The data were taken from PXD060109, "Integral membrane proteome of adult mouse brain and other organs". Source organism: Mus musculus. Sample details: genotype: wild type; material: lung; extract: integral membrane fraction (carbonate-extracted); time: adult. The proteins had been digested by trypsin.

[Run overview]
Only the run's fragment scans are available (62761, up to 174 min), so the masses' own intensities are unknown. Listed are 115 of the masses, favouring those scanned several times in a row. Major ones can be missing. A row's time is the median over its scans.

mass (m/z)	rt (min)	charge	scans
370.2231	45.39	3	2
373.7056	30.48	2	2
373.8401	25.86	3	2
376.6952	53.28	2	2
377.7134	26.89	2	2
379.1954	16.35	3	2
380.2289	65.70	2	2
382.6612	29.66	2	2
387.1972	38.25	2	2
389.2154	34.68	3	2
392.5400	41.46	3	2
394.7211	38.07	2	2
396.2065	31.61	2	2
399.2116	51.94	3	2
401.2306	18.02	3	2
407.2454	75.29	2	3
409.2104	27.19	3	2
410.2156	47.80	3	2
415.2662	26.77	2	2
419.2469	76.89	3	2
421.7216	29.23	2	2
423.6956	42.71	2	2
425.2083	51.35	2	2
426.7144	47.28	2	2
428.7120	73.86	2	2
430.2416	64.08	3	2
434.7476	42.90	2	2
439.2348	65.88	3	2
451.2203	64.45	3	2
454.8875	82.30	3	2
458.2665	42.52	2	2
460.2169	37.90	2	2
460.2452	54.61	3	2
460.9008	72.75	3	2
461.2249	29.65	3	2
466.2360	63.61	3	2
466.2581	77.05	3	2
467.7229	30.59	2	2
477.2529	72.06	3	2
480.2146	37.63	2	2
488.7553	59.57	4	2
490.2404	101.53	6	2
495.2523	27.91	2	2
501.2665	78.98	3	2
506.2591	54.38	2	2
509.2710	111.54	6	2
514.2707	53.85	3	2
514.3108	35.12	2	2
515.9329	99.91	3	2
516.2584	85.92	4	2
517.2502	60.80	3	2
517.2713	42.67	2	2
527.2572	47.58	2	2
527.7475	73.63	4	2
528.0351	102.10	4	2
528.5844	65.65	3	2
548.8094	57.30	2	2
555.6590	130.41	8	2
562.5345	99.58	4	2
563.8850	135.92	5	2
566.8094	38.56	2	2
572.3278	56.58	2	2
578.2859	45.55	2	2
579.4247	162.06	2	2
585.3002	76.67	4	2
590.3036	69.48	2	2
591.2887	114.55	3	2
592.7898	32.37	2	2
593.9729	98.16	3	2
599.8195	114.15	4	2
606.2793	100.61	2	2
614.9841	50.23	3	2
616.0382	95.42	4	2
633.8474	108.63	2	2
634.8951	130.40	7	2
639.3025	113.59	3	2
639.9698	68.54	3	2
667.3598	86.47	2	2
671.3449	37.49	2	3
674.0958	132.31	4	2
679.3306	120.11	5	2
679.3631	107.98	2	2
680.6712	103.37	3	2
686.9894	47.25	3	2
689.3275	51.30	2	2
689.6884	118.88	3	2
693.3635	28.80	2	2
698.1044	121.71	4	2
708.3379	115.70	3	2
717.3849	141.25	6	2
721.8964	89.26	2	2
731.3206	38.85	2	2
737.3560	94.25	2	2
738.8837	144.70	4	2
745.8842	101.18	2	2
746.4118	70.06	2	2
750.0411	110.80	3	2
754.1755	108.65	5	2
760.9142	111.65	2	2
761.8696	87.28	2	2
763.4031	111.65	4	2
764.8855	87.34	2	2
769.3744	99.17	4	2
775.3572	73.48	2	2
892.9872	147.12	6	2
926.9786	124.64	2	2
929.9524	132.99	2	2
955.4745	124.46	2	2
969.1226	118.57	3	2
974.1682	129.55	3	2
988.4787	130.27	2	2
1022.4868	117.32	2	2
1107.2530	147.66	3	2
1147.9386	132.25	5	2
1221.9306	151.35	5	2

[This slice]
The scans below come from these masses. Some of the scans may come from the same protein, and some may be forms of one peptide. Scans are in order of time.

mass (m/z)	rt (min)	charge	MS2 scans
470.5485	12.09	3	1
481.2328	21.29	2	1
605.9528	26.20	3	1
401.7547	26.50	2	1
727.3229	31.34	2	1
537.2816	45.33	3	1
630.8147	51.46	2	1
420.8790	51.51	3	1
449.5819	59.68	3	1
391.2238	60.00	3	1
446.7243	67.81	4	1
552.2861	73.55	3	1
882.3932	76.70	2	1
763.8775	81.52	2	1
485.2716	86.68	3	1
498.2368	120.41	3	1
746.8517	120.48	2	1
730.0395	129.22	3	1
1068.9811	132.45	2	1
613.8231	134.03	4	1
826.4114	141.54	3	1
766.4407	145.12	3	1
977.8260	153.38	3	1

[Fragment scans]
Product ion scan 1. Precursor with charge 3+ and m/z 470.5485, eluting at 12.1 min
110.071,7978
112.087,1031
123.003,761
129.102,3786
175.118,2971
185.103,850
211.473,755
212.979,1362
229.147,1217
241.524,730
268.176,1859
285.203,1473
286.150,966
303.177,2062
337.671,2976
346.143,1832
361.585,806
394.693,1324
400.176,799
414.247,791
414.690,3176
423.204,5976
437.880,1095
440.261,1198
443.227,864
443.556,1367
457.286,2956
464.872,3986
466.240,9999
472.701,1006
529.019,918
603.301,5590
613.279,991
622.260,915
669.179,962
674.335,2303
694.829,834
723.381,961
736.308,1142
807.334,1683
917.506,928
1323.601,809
Candidates:
1. KREC[+47.9847]GNAHYQR - highly likely
From: Peptidyl-prolyl cis-trans isomerase FKBP8 (Fkbp8, O35465)
Interpreted peaks:
* 110.071 = Imm-H
* 112.087 = Imm-R-NH3
* 175.118 = y1
* 268.176 = b2-NH3
* 285.203 = b2
* 286.150 = y2-NH3
* 303.177 = y2
* 337.671 = y5(2+)
* 394.693 = y6(2+)
* 414.247 = b3
* 414.690 = y7-NH3(2+)
* 423.204 = y7(2+)
* 464.872 = p-NH3(3+)
* 466.240 = y3
* 472.701 = b8(2+)
* 603.301 = y4
* 622.260 = b5
* 674.335 = y5
* 736.308 = b6
* 807.334 = b7

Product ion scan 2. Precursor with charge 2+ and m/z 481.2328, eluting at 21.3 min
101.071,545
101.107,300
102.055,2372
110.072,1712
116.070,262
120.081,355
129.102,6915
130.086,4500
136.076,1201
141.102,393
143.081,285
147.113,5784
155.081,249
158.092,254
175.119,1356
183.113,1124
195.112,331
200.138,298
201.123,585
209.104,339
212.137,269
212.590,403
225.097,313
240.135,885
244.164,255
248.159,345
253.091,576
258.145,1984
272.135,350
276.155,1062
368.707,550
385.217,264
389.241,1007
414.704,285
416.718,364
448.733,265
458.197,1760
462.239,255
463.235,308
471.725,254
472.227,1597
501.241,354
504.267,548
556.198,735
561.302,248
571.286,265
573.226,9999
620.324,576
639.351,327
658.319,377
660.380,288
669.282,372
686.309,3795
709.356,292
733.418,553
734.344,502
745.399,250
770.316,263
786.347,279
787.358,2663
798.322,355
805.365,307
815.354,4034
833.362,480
Candidates:
1. RDADDLEK - almost certain
From: Spectrin alpha chain, erythrocytic 1 (Spta1, P08032)
Interpreted peaks:
* 101.107 = Imm-K
* 102.055 = Imm-E
* 129.102 = y1-H2O
* 130.086 = y1-NH3
* 147.113 = y1
* 258.145 = y2-H2O
* 272.135 = b2
* 276.155 = y2
* 389.241 = y3
* 458.197 = b4
* 472.227 = p-H2O(2+)
* 504.267 = y4
* 556.198 = b5-NH3
* 573.226 = b5
* 658.319 = a6
* 669.282 = b6-NH3
* 686.309 = b6
* 787.358 = a7
* 798.322 = b7-NH3
* 815.354 = b7

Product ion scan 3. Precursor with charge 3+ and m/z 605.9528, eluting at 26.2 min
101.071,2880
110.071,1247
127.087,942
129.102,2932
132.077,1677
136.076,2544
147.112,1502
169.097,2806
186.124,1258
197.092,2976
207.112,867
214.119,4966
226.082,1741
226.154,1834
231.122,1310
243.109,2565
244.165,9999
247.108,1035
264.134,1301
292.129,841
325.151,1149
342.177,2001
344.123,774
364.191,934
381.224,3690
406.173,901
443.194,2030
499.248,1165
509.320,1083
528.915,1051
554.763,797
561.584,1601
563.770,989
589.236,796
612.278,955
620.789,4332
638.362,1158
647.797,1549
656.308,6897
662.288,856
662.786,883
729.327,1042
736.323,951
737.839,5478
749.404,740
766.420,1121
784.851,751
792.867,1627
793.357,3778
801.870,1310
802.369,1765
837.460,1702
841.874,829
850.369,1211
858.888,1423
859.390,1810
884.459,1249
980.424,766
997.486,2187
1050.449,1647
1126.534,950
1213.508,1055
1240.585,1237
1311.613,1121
Candidates:
1. VNQYANEC[+57.0215]AQEKHPK - almost certain
From: Spectrin alpha chain, erythrocytic 1 (Spta1, P08032)
Interpreted peaks:
* 101.071 = Imm-Q
* 110.071 = Imm-H
* 129.102 = y1-H2O
* 136.076 = Imm-Y
* 147.112 = y1
* 186.124 = a2
* 197.092 = b2-NH3
* 214.119 = b2
* 226.154 = y2-H2O
* 243.109 = internal NQ
* 244.165 = y2
* 264.134 = internal QY-CO
* 292.129 = internal QY
* 325.151 = b3-NH3
* 342.177 = b3
* 381.224 = y3
* 406.173 = internal NQY
* 499.248 = y8(2+)
* 509.320 = y4
* 554.763 = y9-H2O(2+)
* 563.770 = y9(2+)
* 612.278 = y10-NH3(2+)
* 620.789 = y10(2+)
* 638.362 = y5
* 647.797 = y11-NH3(2+)
* 656.308 = y11(2+)
* 729.327 = y12-NH3(2+)
* 737.839 = y12(2+)
* 749.404 = y6-NH3
* 766.420 = y6
* 792.867 = y13-H2O(2+)
* 793.357 = y13-NH3(2+)
* 801.870 = y13(2+)
* 802.369 = y13(2+)+i
* 837.460 = y7
* 850.369 = y14-NH3(2+)
* 858.888 = y14(2+)
* 859.390 = y14(2+)+i
* 997.486 = y8
* 1126.534 = y9
* 1240.585 = y10
* 1311.613 = y11

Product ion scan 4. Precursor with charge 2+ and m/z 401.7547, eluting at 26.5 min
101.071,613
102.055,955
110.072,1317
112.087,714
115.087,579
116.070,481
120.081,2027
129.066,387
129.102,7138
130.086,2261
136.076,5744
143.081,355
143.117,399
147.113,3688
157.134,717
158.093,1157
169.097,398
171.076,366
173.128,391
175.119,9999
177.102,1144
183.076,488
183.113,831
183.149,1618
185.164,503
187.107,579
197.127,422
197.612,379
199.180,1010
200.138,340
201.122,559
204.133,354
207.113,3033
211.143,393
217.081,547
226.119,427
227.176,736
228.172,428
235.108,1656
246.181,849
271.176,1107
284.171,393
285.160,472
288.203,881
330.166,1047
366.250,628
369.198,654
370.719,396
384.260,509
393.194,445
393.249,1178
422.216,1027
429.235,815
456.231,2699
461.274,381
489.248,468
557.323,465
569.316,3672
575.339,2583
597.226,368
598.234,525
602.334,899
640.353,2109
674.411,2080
Candidates:
1. KVSELVK - highly likely
From: Lysophospholipase D GDPD1 (Gdpd1, Q9CRY7)
Interpreted peaks:
* 102.055 = Imm-E
* 129.102 = y1-H2O
* 130.086 = y1-NH3
* 147.113 = y1
* 211.143 = b2-NH3
* 228.172 = b2
* 246.181 = y2
* 393.249 = p-NH3(2+)
* 557.323 = b5
* 575.339 = y5
* 674.411 = y6

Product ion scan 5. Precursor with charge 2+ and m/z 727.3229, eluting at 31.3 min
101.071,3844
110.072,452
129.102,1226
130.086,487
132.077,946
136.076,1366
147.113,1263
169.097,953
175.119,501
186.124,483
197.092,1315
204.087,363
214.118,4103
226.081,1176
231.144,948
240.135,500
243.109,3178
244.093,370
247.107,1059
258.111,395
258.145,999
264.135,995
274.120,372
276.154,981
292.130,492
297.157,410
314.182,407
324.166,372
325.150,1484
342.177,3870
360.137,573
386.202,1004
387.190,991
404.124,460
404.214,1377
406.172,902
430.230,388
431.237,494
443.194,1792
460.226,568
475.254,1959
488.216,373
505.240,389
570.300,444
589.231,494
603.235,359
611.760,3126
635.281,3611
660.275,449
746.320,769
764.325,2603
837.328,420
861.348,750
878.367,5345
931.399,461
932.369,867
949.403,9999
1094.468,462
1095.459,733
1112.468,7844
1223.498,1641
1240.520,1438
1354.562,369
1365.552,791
Against scan 3, this peptide measures about 362.21 Da lighter. Shared peaks include scan 3's b2, b3 and y1. Moved by the same mass: that scan's y5 to 276.154 (y2 here), y6 to 404.214 (y3 here), y7 to 475.254 (y4 here), y8 to 635.281 (y5 here), y9 to 764.325 (y6 here).
Candidates:
1. VNQYANEC[+57.0215]AQEK - almost certain
From: Spectrin alpha chain, erythrocytic 1 (Spta1, P08032)
Interpreted peaks:
* 101.071 = Imm-Q
* 129.102 = y1-H2O
* 130.086 = y1-NH3
* 136.076 = Imm-Y
* 147.113 = y1
* 186.124 = a2
* 197.092 = b2-NH3
* 214.118 = b2
* 226.081 = internal NE-H2O
* 243.109 = internal NQ
* 244.093 = internal NE
* 258.111 = internal QE
* 258.145 = y2-H2O
* 264.135 = internal QY-CO
* 276.154 = y2
* 292.130 = internal QY
* 314.182 = a3
* 324.166 = b3-H2O
* 325.150 = b3-NH3
* 342.177 = b3
* 386.202 = y3-H2O
* 387.190 = y3-NH3
* 404.124 = internal NEC[+57.0215]
* 404.214 = y3
* 406.172 = internal NQY
* 475.254 = y4
* 488.216 = b4-NH3
* 505.240 = b4
* 611.760 = y10-H2O(2+)
* 635.281 = y5
* 746.320 = y6-H2O
* 764.325 = y6
* 861.348 = y7-NH3
* 878.367 = y7
* 931.399 = y8-H2O
* 932.369 = y8-NH3
* 949.403 = y8
* 1112.468 = y9
* 1223.498 = y10-NH3
* 1240.520 = y10
* 1354.562 = y11

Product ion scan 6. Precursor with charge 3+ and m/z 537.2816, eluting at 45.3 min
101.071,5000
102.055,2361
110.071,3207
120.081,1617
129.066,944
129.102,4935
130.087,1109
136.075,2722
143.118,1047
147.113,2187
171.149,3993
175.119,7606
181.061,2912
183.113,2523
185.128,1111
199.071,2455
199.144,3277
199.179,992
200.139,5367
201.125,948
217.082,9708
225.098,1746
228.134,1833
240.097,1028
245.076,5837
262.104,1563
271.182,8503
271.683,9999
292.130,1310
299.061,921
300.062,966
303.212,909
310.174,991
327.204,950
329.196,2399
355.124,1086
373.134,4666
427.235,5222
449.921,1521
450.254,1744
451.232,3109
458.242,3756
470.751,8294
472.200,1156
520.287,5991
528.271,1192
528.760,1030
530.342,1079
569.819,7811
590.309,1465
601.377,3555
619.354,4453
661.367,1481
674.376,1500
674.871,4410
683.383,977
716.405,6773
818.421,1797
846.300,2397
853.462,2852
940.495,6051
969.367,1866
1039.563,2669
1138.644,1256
Candidates:
1. DEQVVVSHDANLKR - almost certain
From: Lysophospholipase D GDPD1 (Gdpd1, Q9CRY7)
Interpreted peaks:
* 101.071 = Imm-Q
* 102.055 = Imm-E
* 110.071 = Imm-H
* 171.149 = internal VV-CO
* 175.119 = y1
* 199.144 = internal VV
* 200.139 = y3-NH3(2+)
* 217.082 = a2
* 225.098 = internal SH
* 228.134 = internal QV
* 245.076 = b2
* 303.212 = y2
* 327.204 = internal QVV
* 355.124 = b3-H2O
* 373.134 = b3
* 427.235 = y7(2+)
* 470.751 = y8(2+)
* 472.200 = b4
* 520.287 = y9(2+)
* 530.342 = y4
* 569.819 = y10(2+)
* 601.377 = y5
* 619.354 = y11(2+)
* 674.376 = y12-H2O(2+)
* 674.871 = y12-NH3(2+)
* 683.383 = y12(2+)
* 716.405 = y6
* 853.462 = y7
* 940.495 = y8
* 1039.563 = y9

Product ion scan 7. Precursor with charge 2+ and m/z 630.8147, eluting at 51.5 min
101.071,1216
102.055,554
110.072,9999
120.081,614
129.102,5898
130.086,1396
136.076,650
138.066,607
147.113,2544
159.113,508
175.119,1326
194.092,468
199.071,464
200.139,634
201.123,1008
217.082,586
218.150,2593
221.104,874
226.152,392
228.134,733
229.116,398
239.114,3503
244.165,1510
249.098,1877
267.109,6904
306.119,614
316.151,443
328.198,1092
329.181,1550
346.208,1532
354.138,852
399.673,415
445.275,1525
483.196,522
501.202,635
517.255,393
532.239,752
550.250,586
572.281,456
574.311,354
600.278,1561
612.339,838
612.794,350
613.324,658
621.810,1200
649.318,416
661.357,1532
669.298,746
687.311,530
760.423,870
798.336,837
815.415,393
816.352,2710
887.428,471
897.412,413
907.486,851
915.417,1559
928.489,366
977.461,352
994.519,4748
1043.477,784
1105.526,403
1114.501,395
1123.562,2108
Candidates:
1. HESFVSEVQAK - almost certain
From: Spectrin alpha chain, erythrocytic 1 (Spta1, P08032)
Interpreted peaks:
* 101.071 = Imm-Q
* 102.055 = Imm-E
* 110.072 = Imm-H
* 120.081 = Imm-F
* 129.102 = y1-H2O
* 130.086 = y1-NH3
* 147.113 = y1
* 199.071 = internal ES-H2O
* 200.139 = y2-H2O
* 201.123 = y2-NH3
* 217.082 = internal ES
* 218.150 = y2
* 228.134 = internal VQ
* 229.116 = internal EV
* 239.114 = a2
* 249.098 = b2-H2O
* 267.109 = b2
* 316.151 = internal VSE
* 328.198 = y3-H2O
* 329.181 = y3-NH3
* 346.208 = y3
* 354.138 = b3
* 399.673 = b7-H2O(2+)
* 445.275 = y4
* 483.196 = b4-H2O
* 501.202 = b4
* 572.281 = a5
* 574.311 = y5
* 600.278 = b5
* 621.810 = p-H2O(2+)
* 661.357 = y6
* 669.298 = b6-H2O
* 687.311 = b6
* 760.423 = y7
* 798.336 = b7-H2O
* 816.352 = b7
* 887.428 = a8
* 897.412 = b8-H2O
* 907.486 = y8
* 915.417 = b8
* 994.519 = y9
* 1043.477 = b9
* 1114.501 = b10
* 1123.562 = y10

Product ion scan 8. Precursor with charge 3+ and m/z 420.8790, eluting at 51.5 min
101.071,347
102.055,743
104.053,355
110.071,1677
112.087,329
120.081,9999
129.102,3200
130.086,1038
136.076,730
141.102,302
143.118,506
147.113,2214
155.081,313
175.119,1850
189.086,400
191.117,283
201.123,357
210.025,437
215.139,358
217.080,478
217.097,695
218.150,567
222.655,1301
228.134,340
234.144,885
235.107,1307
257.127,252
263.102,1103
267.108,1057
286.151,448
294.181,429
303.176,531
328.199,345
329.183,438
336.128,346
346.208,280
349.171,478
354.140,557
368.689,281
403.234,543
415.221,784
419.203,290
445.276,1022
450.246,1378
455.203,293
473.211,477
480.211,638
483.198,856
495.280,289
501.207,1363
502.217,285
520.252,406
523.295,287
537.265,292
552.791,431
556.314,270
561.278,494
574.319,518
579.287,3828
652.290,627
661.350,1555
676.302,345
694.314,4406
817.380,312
Same neutral mass as scan 7, at another charge and at about the same time. Shared peaks include that scan's b3, b4, y1, y2, y3, y4, y5 and y6.
Candidates:
1. HESFVSEVQAK - almost certain
From: Spectrin alpha chain, erythrocytic 1 (Spta1, P08032)
Interpreted peaks:
* 101.071 = Imm-Q
* 102.055 = Imm-E
* 110.071 = Imm-H
* 120.081 = Imm-F
* 129.102 = y1-H2O
* 130.086 = y1-NH3
* 147.113 = y1
* 189.086 = internal ES-CO
* 201.123 = y2-NH3
* 217.080 = internal ES
* 217.097 = internal SF-H2O
* 218.150 = y2
* 228.134 = internal VQ
* 235.107 = internal SF
* 267.108 = b2
* 328.199 = y3-H2O
* 329.183 = y3-NH3
* 336.128 = b3-H2O
* 346.208 = y3
* 354.140 = b3
* 415.221 = internal VSEV
* 445.276 = y4
* 473.211 = a4
* 483.198 = b4-H2O
* 501.207 = b4
* 574.319 = y5
* 661.350 = y6

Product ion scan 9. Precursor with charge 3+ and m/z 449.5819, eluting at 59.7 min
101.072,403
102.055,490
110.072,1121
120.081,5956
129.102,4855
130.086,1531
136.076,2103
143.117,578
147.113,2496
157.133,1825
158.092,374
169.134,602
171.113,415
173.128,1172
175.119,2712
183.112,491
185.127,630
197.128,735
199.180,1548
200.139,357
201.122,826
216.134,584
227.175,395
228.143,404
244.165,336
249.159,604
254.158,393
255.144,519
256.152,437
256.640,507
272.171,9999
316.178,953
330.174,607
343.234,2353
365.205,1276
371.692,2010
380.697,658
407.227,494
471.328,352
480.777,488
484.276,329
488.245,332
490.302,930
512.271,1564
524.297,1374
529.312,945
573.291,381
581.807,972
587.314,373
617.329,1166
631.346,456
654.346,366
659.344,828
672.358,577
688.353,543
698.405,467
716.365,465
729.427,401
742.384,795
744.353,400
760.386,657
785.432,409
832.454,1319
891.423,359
Candidates:
1. IADSKDQVFPVK - almost certain
From: Anthrax toxin receptor 2 (Antxr2, Q6DFX2)
Interpreted peaks:
* 101.072 = Imm-Q
* 120.081 = Imm-F
* 129.102 = y1-H2O
* 130.086 = y1-NH3
* 147.113 = y1
* 157.133 = a2
* 185.127 = b2
* 343.234 = y3
* 480.777 = y8(2+)
* 490.302 = y4
* 524.297 = y9(2+)
* 573.291 = y10-NH3(2+)
* 581.807 = y10(2+)
* 617.329 = y11(2+)
* 832.454 = y7
Probable second peptide in the scan: ARHFFTVTDPR, charge 3, m/z 449.57; its peaks: y1 175.119, b2 228.143, y2 272.171, b3 365.205, y4 488.245, b4 512.271, y5 587.314, b5 659.344, b6 760.386

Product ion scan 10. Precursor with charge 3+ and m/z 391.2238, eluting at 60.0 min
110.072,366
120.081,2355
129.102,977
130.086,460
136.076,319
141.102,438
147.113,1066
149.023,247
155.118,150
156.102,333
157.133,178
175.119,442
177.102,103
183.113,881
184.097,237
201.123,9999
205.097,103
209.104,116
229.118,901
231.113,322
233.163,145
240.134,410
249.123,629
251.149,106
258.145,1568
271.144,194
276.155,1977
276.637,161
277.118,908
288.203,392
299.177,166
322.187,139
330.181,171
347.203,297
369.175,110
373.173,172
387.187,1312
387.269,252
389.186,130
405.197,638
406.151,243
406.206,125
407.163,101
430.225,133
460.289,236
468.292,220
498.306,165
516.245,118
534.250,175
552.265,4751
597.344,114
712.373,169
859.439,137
Candidates:
1. KALFDHLTAR - highly likely
From: Lysophospholipase D GDPD1 (Gdpd1, Q9CRY7)
Interpreted peaks:
* 110.072 = Imm-H
* 120.081 = Imm-F
* 175.119 = y1
* 183.113 = b2-NH3
* 299.177 = y5(2+)
* 330.181 = y3-NH3
* 347.203 = y3
* 430.225 = y7(2+)
* 460.289 = b4
* 597.344 = y5
* 712.373 = b6
* 859.439 = y7

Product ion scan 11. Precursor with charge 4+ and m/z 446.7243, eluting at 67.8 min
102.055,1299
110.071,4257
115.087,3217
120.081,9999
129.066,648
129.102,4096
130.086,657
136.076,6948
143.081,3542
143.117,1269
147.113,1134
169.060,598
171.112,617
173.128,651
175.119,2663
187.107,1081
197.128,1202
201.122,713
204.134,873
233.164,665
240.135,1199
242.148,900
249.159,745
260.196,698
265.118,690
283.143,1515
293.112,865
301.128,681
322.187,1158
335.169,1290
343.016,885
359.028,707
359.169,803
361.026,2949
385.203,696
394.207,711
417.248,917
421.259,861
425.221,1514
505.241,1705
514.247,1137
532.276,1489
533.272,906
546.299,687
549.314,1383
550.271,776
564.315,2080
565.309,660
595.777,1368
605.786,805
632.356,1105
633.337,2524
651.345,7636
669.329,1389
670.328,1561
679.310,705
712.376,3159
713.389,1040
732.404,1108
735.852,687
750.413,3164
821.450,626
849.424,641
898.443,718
Candidates:
1. GQKLEESYHYQVFR - almost certain
From: Spectrin alpha chain, erythrocytic 1 (Spta1, P08032)
Interpreted peaks:
* 102.055 = Imm-E
* 110.071 = Imm-H
* 120.081 = Imm-F
* 136.076 = Imm-Y
* 169.060 = b2-NH3
* 175.119 = y1
* 322.187 = y2
* 421.259 = y3
* 425.221 = y6(2+)
* 549.314 = y4
* 550.271 = y8(2+)
* 605.786 = y9-H2O(2+)
* 679.310 = y10(2+)
* 712.376 = y5
* 735.852 = y11(2+)
* 849.424 = y6

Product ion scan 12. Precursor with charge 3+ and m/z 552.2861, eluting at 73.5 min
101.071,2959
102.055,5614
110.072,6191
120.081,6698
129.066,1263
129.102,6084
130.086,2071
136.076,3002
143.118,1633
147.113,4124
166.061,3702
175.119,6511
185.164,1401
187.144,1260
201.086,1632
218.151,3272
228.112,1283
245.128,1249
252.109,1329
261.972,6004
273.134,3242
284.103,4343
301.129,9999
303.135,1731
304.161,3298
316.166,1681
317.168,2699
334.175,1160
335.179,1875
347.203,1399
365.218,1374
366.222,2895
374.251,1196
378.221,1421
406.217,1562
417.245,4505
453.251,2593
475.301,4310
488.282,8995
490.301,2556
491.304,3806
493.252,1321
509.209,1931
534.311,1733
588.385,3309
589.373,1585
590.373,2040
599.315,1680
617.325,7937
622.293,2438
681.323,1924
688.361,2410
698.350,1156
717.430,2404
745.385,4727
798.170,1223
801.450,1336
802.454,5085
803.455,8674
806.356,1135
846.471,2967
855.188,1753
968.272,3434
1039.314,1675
Candidates:
1. KFEEFQEELTARK - highly likely
From: Spectrin alpha chain, erythrocytic 1 (Spta1, P08032)
Interpreted peaks:
* 101.071 = Imm-Q
* 102.055 = Imm-E
* 120.081 = Imm-F
* 129.102 = y1-H2O
* 130.086 = y1-NH3
* 147.113 = y1
* 374.251 = y3
* 475.301 = y4
* 588.385 = y5
* 681.323 = b5
* 717.430 = y6
* 846.471 = y7

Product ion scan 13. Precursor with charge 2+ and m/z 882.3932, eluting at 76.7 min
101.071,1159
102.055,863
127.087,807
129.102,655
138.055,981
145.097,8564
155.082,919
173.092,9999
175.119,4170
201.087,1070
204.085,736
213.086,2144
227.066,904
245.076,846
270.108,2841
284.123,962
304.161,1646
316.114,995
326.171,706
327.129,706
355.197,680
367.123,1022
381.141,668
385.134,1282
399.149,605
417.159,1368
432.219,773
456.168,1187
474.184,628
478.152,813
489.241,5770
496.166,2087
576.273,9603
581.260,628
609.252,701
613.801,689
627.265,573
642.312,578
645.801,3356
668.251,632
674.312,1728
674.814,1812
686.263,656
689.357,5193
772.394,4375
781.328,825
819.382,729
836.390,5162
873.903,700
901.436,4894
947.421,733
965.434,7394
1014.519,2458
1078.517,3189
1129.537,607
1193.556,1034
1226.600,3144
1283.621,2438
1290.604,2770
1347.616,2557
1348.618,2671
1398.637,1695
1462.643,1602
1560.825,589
Candidates:
1. TAEDGPDLEM[+15.9949]LSGQER - almost certain
From: Peptidyl-prolyl cis-trans isomerase FKBP8 (Fkbp8, O35465)
Interpreted peaks:
* 101.071 = Imm-Q
* 102.055 = Imm-E
* 145.097 = a2
* 155.082 = b2-H2O
* 173.092 = b2
* 175.119 = y1
* 201.087 = internal AE
* 213.086 = internal PD
* 227.066 = internal ED-H2O
* 245.076 = internal ED
* 270.108 = internal DGP
* 284.123 = b3-H2O
* 304.161 = y2
* 316.114 = internal AED
* 326.171 = internal PDL
* 385.134 = internal DGPD
* 399.149 = b4-H2O
* 417.159 = b4
* 432.219 = y3
* 456.168 = b5-H2O
* 474.184 = b5
* 489.241 = y4
* 576.273 = y5
* 613.801 = y11-CH4SO(2+)
* 642.312 = y12-CH4SO(2+)
* 645.801 = y11(2+)
* 668.251 = b7-H2O
* 674.312 = y12(2+)
* 674.814 = y12(2+)+i
* 686.263 = b7
* 689.357 = y6
* 772.394 = y7-CH4SO
* 781.328 = b8-H2O
* 836.390 = y7
* 901.436 = y8-CH4SO
* 947.421 = y8-H2O
* 965.434 = y8
* 1014.519 = y9-CH4SO
* 1078.517 = y9
* 1193.556 = y10
* 1226.600 = y11-CH4SO
* 1283.621 = y12-CH4SO
* 1290.604 = y11
* 1347.616 = y12
* 1348.618 = y12+i
* 1462.643 = y13

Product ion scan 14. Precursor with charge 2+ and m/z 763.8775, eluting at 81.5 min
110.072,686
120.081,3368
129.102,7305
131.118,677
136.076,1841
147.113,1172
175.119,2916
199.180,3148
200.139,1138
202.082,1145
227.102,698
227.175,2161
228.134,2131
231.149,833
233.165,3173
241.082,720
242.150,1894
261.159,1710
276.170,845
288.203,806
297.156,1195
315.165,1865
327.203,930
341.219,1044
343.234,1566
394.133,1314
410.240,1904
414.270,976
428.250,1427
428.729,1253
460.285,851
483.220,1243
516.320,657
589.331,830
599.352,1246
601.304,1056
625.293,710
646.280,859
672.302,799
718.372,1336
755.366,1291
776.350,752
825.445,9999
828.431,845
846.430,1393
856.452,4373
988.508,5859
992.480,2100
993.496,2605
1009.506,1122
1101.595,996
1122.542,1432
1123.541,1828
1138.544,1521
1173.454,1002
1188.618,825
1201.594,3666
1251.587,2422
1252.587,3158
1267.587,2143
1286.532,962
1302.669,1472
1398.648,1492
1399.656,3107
Relative to scan 12, the neutral mass is about 128.10 Da lighter. Moved by the same mass: scan 12's y5 to 460.285 (y4 here), y6 to 589.331 (y5 here), y7 to 718.372 (y6 here).
Candidates:
1. KFEEFQEELTAR - almost certain
From: Spectrin alpha chain, erythrocytic 1 (Spta1, P08032)
Interpreted peaks:
* 120.081 = Imm-F
* 175.119 = y1
* 276.170 = b2
* 460.285 = y4
* 589.331 = y5
* 718.372 = y6
* 755.366 = p-NH3(2+)
* 828.431 = y7-H2O
* 846.430 = y7
* 993.496 = y8
* 1122.542 = y9
* 1123.541 = y9+i
* 1251.587 = y10
* 1252.587 = y10+i
* 1398.648 = y11

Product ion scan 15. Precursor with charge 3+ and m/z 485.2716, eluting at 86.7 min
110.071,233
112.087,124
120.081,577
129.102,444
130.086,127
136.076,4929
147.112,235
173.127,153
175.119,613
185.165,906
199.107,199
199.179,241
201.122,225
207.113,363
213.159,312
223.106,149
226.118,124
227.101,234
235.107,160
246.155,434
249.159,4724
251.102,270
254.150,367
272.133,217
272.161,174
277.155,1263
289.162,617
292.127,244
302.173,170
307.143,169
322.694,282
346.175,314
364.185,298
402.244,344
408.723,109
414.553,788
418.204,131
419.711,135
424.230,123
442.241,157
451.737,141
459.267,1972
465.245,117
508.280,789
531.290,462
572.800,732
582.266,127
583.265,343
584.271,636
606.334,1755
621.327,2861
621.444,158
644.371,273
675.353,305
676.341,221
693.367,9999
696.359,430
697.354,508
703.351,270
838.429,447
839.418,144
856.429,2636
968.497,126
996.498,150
Candidates:
1. VLPELEEIREAR - almost certain
From: Spectrin alpha chain, erythrocytic 1 (Spta1, P08032)
Interpreted peaks:
* 112.087 = Imm-R-NH3
* 175.119 = y1
* 185.165 = a2
* 213.159 = b2
* 246.155 = y2
* 322.694 = y5(2+)
* 414.553 = y10(3+)
* 451.737 = y7(2+)
* 508.280 = y8(2+)
* 572.800 = y9(2+)
* 621.327 = y10(2+)

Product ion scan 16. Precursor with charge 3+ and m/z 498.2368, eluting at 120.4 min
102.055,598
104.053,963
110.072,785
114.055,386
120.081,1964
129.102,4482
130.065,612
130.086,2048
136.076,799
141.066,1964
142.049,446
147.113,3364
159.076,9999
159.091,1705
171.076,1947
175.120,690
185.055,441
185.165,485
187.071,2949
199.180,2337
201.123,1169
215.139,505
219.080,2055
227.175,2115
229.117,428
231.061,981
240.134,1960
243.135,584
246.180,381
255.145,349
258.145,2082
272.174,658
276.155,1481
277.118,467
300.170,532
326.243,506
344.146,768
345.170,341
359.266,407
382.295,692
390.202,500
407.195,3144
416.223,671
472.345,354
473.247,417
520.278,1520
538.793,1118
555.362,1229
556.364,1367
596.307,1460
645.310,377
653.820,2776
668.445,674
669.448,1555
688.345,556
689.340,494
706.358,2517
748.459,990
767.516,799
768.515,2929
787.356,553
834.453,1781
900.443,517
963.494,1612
Candidates:
1. DADDLEKWIMEK - almost certain
From: Spectrin alpha chain, erythrocytic 1 (Spta1, P08032)
Interpreted peaks:
* 102.055 = Imm-E
* 104.053 = Imm-M
* 129.102 = y1-H2O
* 130.086 = y1-NH3
* 147.113 = y1
* 159.076 = a2
* 159.091 = Imm-W
* 187.071 = b2
* 201.123 = internal DL-CO
* 215.139 = internal LE-CO
* 229.117 = internal DL
* 231.061 = internal DD
* 243.135 = internal LE
* 258.145 = y2-H2O
* 272.174 = internal WI-CO
* 276.155 = y2
* 300.170 = internal WI
* 344.146 = internal DDL
* 345.170 = y5-NH3(2+)
* 407.195 = y3
* 473.247 = y7-H2O(2+)
* 520.278 = y4
* 538.793 = y8(2+)
* 596.307 = y9(2+)
* 645.310 = y10-NH3(2+)
* 653.820 = y10(2+)
* 688.345 = y5-H2O
* 689.340 = y11(2+)
* 706.358 = y5
* 834.453 = y6
* 963.494 = y7

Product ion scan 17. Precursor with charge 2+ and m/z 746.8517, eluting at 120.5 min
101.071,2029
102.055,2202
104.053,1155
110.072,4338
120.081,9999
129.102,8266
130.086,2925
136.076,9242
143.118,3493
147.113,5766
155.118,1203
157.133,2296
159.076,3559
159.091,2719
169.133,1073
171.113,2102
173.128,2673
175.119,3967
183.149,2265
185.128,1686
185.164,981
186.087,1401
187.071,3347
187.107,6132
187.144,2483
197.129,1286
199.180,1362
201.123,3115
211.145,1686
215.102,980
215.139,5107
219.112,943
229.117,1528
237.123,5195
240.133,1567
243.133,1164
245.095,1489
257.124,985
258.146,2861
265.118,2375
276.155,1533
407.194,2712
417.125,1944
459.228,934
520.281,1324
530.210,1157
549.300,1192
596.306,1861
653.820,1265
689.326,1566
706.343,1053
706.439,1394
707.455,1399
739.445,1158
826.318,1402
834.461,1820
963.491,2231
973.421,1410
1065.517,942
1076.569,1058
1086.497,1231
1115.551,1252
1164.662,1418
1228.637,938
Same neutral mass as scan 16, at another charge and at about the same time. Recurring here: that scan's y2, y3, y4, y6, y7, y9(2+), y10(2+) and y11(2+).
Candidates:
1. DADDLEKWIMEK - almost certain
From: Spectrin alpha chain, erythrocytic 1 (Spta1, P08032)
Interpreted peaks:
* 102.055 = Imm-E
* 104.053 = Imm-M
* 129.102 = y1-H2O
* 130.086 = y1-NH3
* 147.113 = y1
* 159.076 = a2
* 159.091 = Imm-W
* 187.071 = b2
* 258.146 = y2-H2O
* 276.155 = y2
* 407.194 = y3
* 417.125 = b4
* 520.281 = y4
* 530.210 = b5
* 596.306 = y9(2+)
* 653.820 = y10(2+)
* 689.326 = y11(2+)
* 834.461 = y6
* 963.491 = y7
* 973.421 = b8
* 1076.569 = y8
* 1086.497 = b9

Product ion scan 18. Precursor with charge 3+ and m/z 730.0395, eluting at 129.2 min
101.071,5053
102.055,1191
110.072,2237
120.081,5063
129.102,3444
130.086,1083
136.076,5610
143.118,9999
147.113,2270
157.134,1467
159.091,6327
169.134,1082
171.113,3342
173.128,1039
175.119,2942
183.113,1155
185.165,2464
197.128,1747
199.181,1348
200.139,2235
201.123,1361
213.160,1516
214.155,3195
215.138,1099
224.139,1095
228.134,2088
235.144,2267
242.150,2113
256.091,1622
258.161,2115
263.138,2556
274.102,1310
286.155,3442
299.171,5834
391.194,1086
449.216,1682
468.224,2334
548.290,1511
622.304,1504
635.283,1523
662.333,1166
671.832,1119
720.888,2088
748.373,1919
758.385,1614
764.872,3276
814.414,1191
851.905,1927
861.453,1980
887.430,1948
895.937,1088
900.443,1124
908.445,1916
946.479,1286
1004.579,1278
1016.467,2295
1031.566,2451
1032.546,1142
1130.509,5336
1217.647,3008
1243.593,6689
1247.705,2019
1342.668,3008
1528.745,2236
Candidates:
1. GIQVYVWVLNEEYEYKR - almost certain
From: Lysophospholipase D GDPD1 (Gdpd1, Q9CRY7)
Interpreted peaks:
* 101.071 = Imm-Q
* 102.055 = Imm-E
* 136.076 = Imm-Y
* 143.118 = a2
* 159.091 = Imm-W
* 171.113 = b2
* 175.119 = y1
* 185.165 = internal VL-CO
* 200.139 = internal QV-CO
* 213.160 = internal VL
* 214.155 = internal IQ-CO
* 228.134 = internal QV
* 235.144 = internal VY-CO
* 242.150 = internal IQ
* 258.161 = internal VW-CO
* 263.138 = internal VY
* 286.155 = internal VW
* 299.171 = b3
* 449.216 = internal YVW
* 548.290 = internal VYVW
* 622.304 = y9(2+)
* 671.832 = y10(2+)
* 758.385 = y5
* 764.872 = y11(2+)
* 814.414 = y12(2+)
* 887.430 = y6
* 895.937 = y13(2+)
* 1016.467 = y7
* 1130.509 = y8
* 1243.593 = y9
* 1342.668 = y10
* 1528.745 = y11

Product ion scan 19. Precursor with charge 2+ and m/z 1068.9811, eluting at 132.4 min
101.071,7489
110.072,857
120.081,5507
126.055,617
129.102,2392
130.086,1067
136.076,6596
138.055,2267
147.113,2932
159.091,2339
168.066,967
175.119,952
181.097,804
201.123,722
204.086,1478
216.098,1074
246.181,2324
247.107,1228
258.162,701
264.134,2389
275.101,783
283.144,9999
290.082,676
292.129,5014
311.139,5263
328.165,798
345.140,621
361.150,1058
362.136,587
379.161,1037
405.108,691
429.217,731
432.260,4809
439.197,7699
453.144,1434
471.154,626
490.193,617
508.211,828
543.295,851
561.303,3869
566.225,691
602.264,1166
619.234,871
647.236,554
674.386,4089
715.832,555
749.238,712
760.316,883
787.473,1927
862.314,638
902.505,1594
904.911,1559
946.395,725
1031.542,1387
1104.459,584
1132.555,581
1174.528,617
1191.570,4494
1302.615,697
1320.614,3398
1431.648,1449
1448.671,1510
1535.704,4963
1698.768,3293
Candidates:
1. FYQYSQEC[+57.0215]EDILEWVK - almost certain
From: Spectrin alpha chain, erythrocytic 1 (Spta1, P08032)
Interpreted peaks:
* 101.071 = Imm-Q
* 120.081 = Imm-F
* 129.102 = y1-H2O
* 130.086 = y1-NH3
* 136.076 = Imm-Y
* 147.113 = y1
* 159.091 = Imm-W
* 216.098 = internal SQ
* 246.181 = y2
* 264.134 = internal YQ-CO
* 283.144 = a2
* 290.082 = internal EC[+57.0215]
* 292.129 = internal YQ
* 311.139 = b2
* 345.140 = internal SQE
* 361.150 = internal QYS-H2O
* 379.161 = internal QYS
* 405.108 = internal C[+57.0215]ED
* 432.260 = y3
* 439.197 = b3
* 543.295 = y4-H2O
* 561.303 = y4
* 602.264 = b4
* 674.386 = y5
* 715.832 = y11-H2O(2+)
* 787.473 = y6
* 902.505 = y7
* 904.911 = y14-H2O(2+)
* 946.395 = b7
* 1031.542 = y8
* 1191.570 = y9
* 1320.614 = y10
* 1431.648 = y11-NH3
* 1448.671 = y11
* 1535.704 = y12
* 1698.768 = y13

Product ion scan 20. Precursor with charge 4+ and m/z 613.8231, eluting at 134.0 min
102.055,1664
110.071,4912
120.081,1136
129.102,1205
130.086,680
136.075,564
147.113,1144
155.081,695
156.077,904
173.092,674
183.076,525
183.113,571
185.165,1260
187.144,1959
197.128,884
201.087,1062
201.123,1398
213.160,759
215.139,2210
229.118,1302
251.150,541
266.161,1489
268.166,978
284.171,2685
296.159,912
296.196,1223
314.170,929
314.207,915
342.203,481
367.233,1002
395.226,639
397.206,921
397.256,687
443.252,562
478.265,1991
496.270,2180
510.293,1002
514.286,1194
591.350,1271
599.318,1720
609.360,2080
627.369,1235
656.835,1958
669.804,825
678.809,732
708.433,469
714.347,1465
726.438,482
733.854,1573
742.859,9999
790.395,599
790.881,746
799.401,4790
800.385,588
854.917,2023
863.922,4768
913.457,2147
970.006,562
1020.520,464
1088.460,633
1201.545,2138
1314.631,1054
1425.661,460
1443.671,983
Candidates:
1. EAIVTLVELGDDWERTEVLHK - almost certain
From: Spectrin alpha chain, erythrocytic 1 (Spta1, P08032)
Interpreted peaks:
* 102.055 = a1
* 110.071 = Imm-H
* 129.102 = y1-H2O
* 130.086 = y1-NH3
* 147.113 = y1
* 173.092 = a2
* 183.076 = b2-H2O
* 183.113 = internal VT-H2O
* 185.165 = internal IV-CO
* 187.144 = internal TL-CO
* 197.128 = internal TL-H2O
* 201.087 = b2
* 201.123 = internal VT
* 213.160 = internal IV
* 215.139 = internal TL
* 229.118 = internal VE
* 251.150 = internal LH
* 266.161 = y2-H2O
* 284.171 = y2
* 296.159 = b3-H2O
* 296.196 = internal IVT-H2O
* 314.170 = b3
* 314.207 = internal IVT
* 342.203 = internal LVE
* 395.226 = b4-H2O
* 397.256 = y3
* 443.252 = internal TLVE
* 514.286 = b5
* 599.318 = y9(2+)
* 609.360 = b6-H2O
* 627.369 = b6
* 656.835 = y10(2+)
* 708.433 = b7-H2O
* 714.347 = y11(2+)
* 726.438 = b7
* 733.854 = y12-H2O(2+)
* 742.859 = y12(2+)
* 790.395 = y13-H2O(2+)
* 790.881 = y13-NH3(2+)
* 799.401 = y13(2+)
* 913.457 = y15(2+)
* 970.006 = y16(2+)
* 1020.520 = y17(2+)

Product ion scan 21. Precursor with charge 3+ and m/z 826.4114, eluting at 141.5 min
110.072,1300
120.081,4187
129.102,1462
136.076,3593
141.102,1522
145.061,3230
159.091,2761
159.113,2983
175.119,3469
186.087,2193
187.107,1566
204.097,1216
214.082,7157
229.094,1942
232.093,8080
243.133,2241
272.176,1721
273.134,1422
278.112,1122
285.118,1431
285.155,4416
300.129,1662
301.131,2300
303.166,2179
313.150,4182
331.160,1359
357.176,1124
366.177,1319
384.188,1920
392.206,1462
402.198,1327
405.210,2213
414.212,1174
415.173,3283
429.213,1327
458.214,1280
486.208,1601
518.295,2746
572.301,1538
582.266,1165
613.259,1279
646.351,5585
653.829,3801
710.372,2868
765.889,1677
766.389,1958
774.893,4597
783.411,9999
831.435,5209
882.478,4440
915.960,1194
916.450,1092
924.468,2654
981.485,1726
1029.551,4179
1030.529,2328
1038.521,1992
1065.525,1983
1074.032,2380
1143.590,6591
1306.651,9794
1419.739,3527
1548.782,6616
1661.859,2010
Candidates:
1. SGSVANNWIEIYNFVHQLTER - almost certain
From: Anthrax toxin receptor 2 (Antxr2, Q6DFX2)
Interpreted peaks:
* 110.072 = Imm-H
* 120.081 = Imm-F
* 136.076 = Imm-Y
* 145.061 = b2
* 159.091 = Imm-W
* 159.113 = internal SV-CO
* 175.119 = y1
* 186.087 = internal AN
* 187.107 = internal SV
* 204.097 = a3
* 214.082 = b3-H2O
* 229.094 = internal NN
* 232.093 = b3
* 243.133 = internal IE
* 273.134 = internal NW-CO
* 278.112 = internal YN
* 285.155 = internal VAN
* 300.129 = internal ANN
* 301.131 = internal NW
* 303.166 = a4
* 313.150 = b4-H2O
* 331.160 = b4
* 384.188 = b5-H2O
* 392.206 = y6(2+)
* 402.198 = b5
* 405.210 = y3
* 414.212 = internal NWI
* 415.173 = internal NNW
* 429.213 = internal WIE
* 486.208 = internal ANNW
* 518.295 = y4
* 572.301 = y9(2+)
* 613.259 = b7-NH3
* 646.351 = y5
* 653.829 = y10(2+)
* 710.372 = y11(2+)
* 765.889 = y12-H2O(2+)
* 766.389 = y6-NH3
* 774.893 = y12(2+)
* 783.411 = y6
* 831.435 = y13(2+)
* 882.478 = y7
* 915.960 = y14-NH3(2+)
* 916.450 = b16(2+)
* 924.468 = y14(2+)
* 981.485 = y15(2+)
* 1029.551 = y8
* 1038.521 = y16(2+)
* 1065.525 = y17-NH3(2+)
* 1074.032 = y17(2+)
* 1143.590 = y9
* 1306.651 = y10
* 1419.739 = y11
* 1548.782 = y12
* 1661.859 = y13

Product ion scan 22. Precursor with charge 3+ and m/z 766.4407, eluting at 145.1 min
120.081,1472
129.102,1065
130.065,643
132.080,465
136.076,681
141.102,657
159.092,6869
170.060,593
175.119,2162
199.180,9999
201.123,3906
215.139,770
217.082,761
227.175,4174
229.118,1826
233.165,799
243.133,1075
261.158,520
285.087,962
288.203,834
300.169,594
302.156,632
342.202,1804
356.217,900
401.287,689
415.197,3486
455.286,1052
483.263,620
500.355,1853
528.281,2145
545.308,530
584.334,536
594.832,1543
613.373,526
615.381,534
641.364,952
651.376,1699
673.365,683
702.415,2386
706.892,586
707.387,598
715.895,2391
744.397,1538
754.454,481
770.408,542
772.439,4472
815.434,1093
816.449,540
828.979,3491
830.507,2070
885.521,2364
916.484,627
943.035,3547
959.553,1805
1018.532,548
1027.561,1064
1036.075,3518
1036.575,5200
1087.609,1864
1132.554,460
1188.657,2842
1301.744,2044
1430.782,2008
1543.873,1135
Candidates:
1. LLWDLLLELTQEKSDVLLR - almost certain
From: Spectrin alpha chain, erythrocytic 1 (Spta1, P08032)
Interpreted peaks:
* 159.092 = Imm-W
* 175.119 = y1
* 199.180 = a2
* 201.123 = internal DL-CO
* 215.139 = internal LT
* 227.175 = b2
* 229.118 = internal DL
* 243.133 = internal LE
* 288.203 = y2
* 300.169 = internal LW
* 342.202 = internal DLL
* 356.217 = internal LLE
* 401.287 = y3
* 415.197 = internal LWD
* 455.286 = internal DLLL
* 500.355 = y4
* 528.281 = b4
* 594.832 = y10(2+)
* 613.373 = a5
* 615.381 = y5
* 641.364 = b5
* 651.376 = y11(2+)
* 702.415 = y6
* 706.892 = y12-H2O(2+)
* 707.387 = y12-NH3(2+)
* 715.895 = y12(2+)
* 754.454 = b6
* 772.439 = y13(2+)
* 828.979 = y14(2+)
* 830.507 = y7
* 885.521 = y15(2+)
* 943.035 = y16(2+)
* 959.553 = y8
* 1027.561 = y17-NH3(2+)
* 1036.075 = y17(2+)
* 1036.575 = y17(2+)+i
* 1087.609 = y9
* 1188.657 = y10
* 1301.744 = y11
* 1430.782 = y12
* 1543.873 = y13

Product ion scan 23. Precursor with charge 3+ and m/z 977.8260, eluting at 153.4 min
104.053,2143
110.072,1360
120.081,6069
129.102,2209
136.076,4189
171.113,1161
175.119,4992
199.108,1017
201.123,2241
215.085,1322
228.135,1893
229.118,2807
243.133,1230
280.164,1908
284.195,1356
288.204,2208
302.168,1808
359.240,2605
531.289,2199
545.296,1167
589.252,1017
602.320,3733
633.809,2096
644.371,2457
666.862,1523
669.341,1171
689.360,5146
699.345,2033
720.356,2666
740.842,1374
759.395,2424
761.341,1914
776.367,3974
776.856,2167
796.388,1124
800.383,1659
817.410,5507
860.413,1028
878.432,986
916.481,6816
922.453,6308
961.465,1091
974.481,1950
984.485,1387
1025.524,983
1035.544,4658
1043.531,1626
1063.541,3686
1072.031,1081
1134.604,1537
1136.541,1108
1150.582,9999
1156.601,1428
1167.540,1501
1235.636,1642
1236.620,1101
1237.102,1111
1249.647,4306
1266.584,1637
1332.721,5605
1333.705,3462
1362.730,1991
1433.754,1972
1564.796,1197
Candidates:
1. YGSVEALSATMGVMTALVSFVQSAGDAIR - almost certain
From: Vacuolar fusion protein MON1 homolog B (Mon1b, Q8BMQ8)
Interpreted peaks:
* 104.053 = Imm-M
* 120.081 = Imm-F
* 136.076 = Imm-Y
* 175.119 = y1
* 201.123 = internal LS
* 228.135 = internal VQ
* 229.118 = internal VE
* 284.195 = internal ALV
* 288.204 = y2
* 359.240 = y3
* 531.289 = y5
* 589.252 = b6-H2O
* 602.320 = y6
* 689.360 = y7
* 720.356 = b7
* 759.395 = y15-NH3(2+)
* 800.383 = y8-NH3
* 817.410 = y8
* 860.413 = b9-H2O
* 878.432 = b9
* 916.481 = y9
* 961.465 = b10-H2O
* 1063.541 = y10
* 1150.582 = y11
* 1167.540 = b12
* 1249.647 = y12
* 1266.584 = b13
* 1362.730 = y13
* 1433.754 = y14

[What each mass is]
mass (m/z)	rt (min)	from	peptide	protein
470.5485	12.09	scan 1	KREC[+47.9847]GNAHYQR	Fkbp8
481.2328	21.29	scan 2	RDADDLEK	Spta1
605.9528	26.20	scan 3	VNQYANEC[+57.0215]AQEKHPK	Spta1
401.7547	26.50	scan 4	KVSELVK	Gdpd1
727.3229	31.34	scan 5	VNQYANEC[+57.0215]AQEK	Spta1
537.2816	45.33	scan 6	DEQVVVSHDANLKR	Gdpd1
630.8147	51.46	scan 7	HESFVSEVQAK	Spta1
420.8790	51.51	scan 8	HESFVSEVQAK	Spta1
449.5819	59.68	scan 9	IADSKDQVFPVK	Antxr2
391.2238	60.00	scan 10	KALFDHLTAR	Gdpd1
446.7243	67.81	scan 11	GQKLEESYHYQVFR	Spta1
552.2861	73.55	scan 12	KFEEFQEELTARK	Spta1
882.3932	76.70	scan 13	TAEDGPDLEM[+15.9949]LSGQER	Fkbp8
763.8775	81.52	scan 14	KFEEFQEELTAR	Spta1
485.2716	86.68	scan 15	VLPELEEIREAR	Spta1
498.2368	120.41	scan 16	DADDLEKWIMEK	Spta1
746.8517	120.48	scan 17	DADDLEKWIMEK	Spta1
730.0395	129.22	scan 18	GIQVYVWVLNEEYEYKR	Gdpd1
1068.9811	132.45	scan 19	FYQYSQEC[+57.0215]EDILEWVK	Spta1
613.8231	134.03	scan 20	EAIVTLVELGDDWERTEVLHK	Spta1
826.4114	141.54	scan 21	SGSVANNWIEIYNFVHQLTER	Antxr2
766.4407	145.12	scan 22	LLWDLLLELTQEKSDVLLR	Spta1
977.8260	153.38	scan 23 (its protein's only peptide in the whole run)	YGSVEALSATMGVMTALVSFVQSAGDAIR	Mon1b (rests on one peptide)

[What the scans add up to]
- Scans 1 and 13: 2 peptides of Peptidyl-prolyl cis-trans isomerase FKBP8 (Fkbp8, O35465). These scans cover residues 192-207 and 214-224 of its 402 residues.
- Scans 2, 3, 5, 7, 8, 11, 12, 14, 15, 16, 17, 19, 20 and 22: 12 peptides of Spectrin alpha chain, erythrocytic 1 (Spta1, P08032). These scans cover residues 45-71, 92-102, 105-116, 136-154, 158-173, 176-209 and 215-229 of its 2415 residues.
- Scans 4, 6, 10 and 18: 4 peptides of Lysophospholipase D GDPD1 (Gdpd1, Q9CRY7). These scans cover residues 80-93, 162-168 and 262-288 of its 314 residues.
- Scans 9 and 21: 2 peptides of Anthrax toxin receptor 2 (Antxr2, Q6DFX2). These scans cover residues 52-72 and 189-200 of its 487 residues.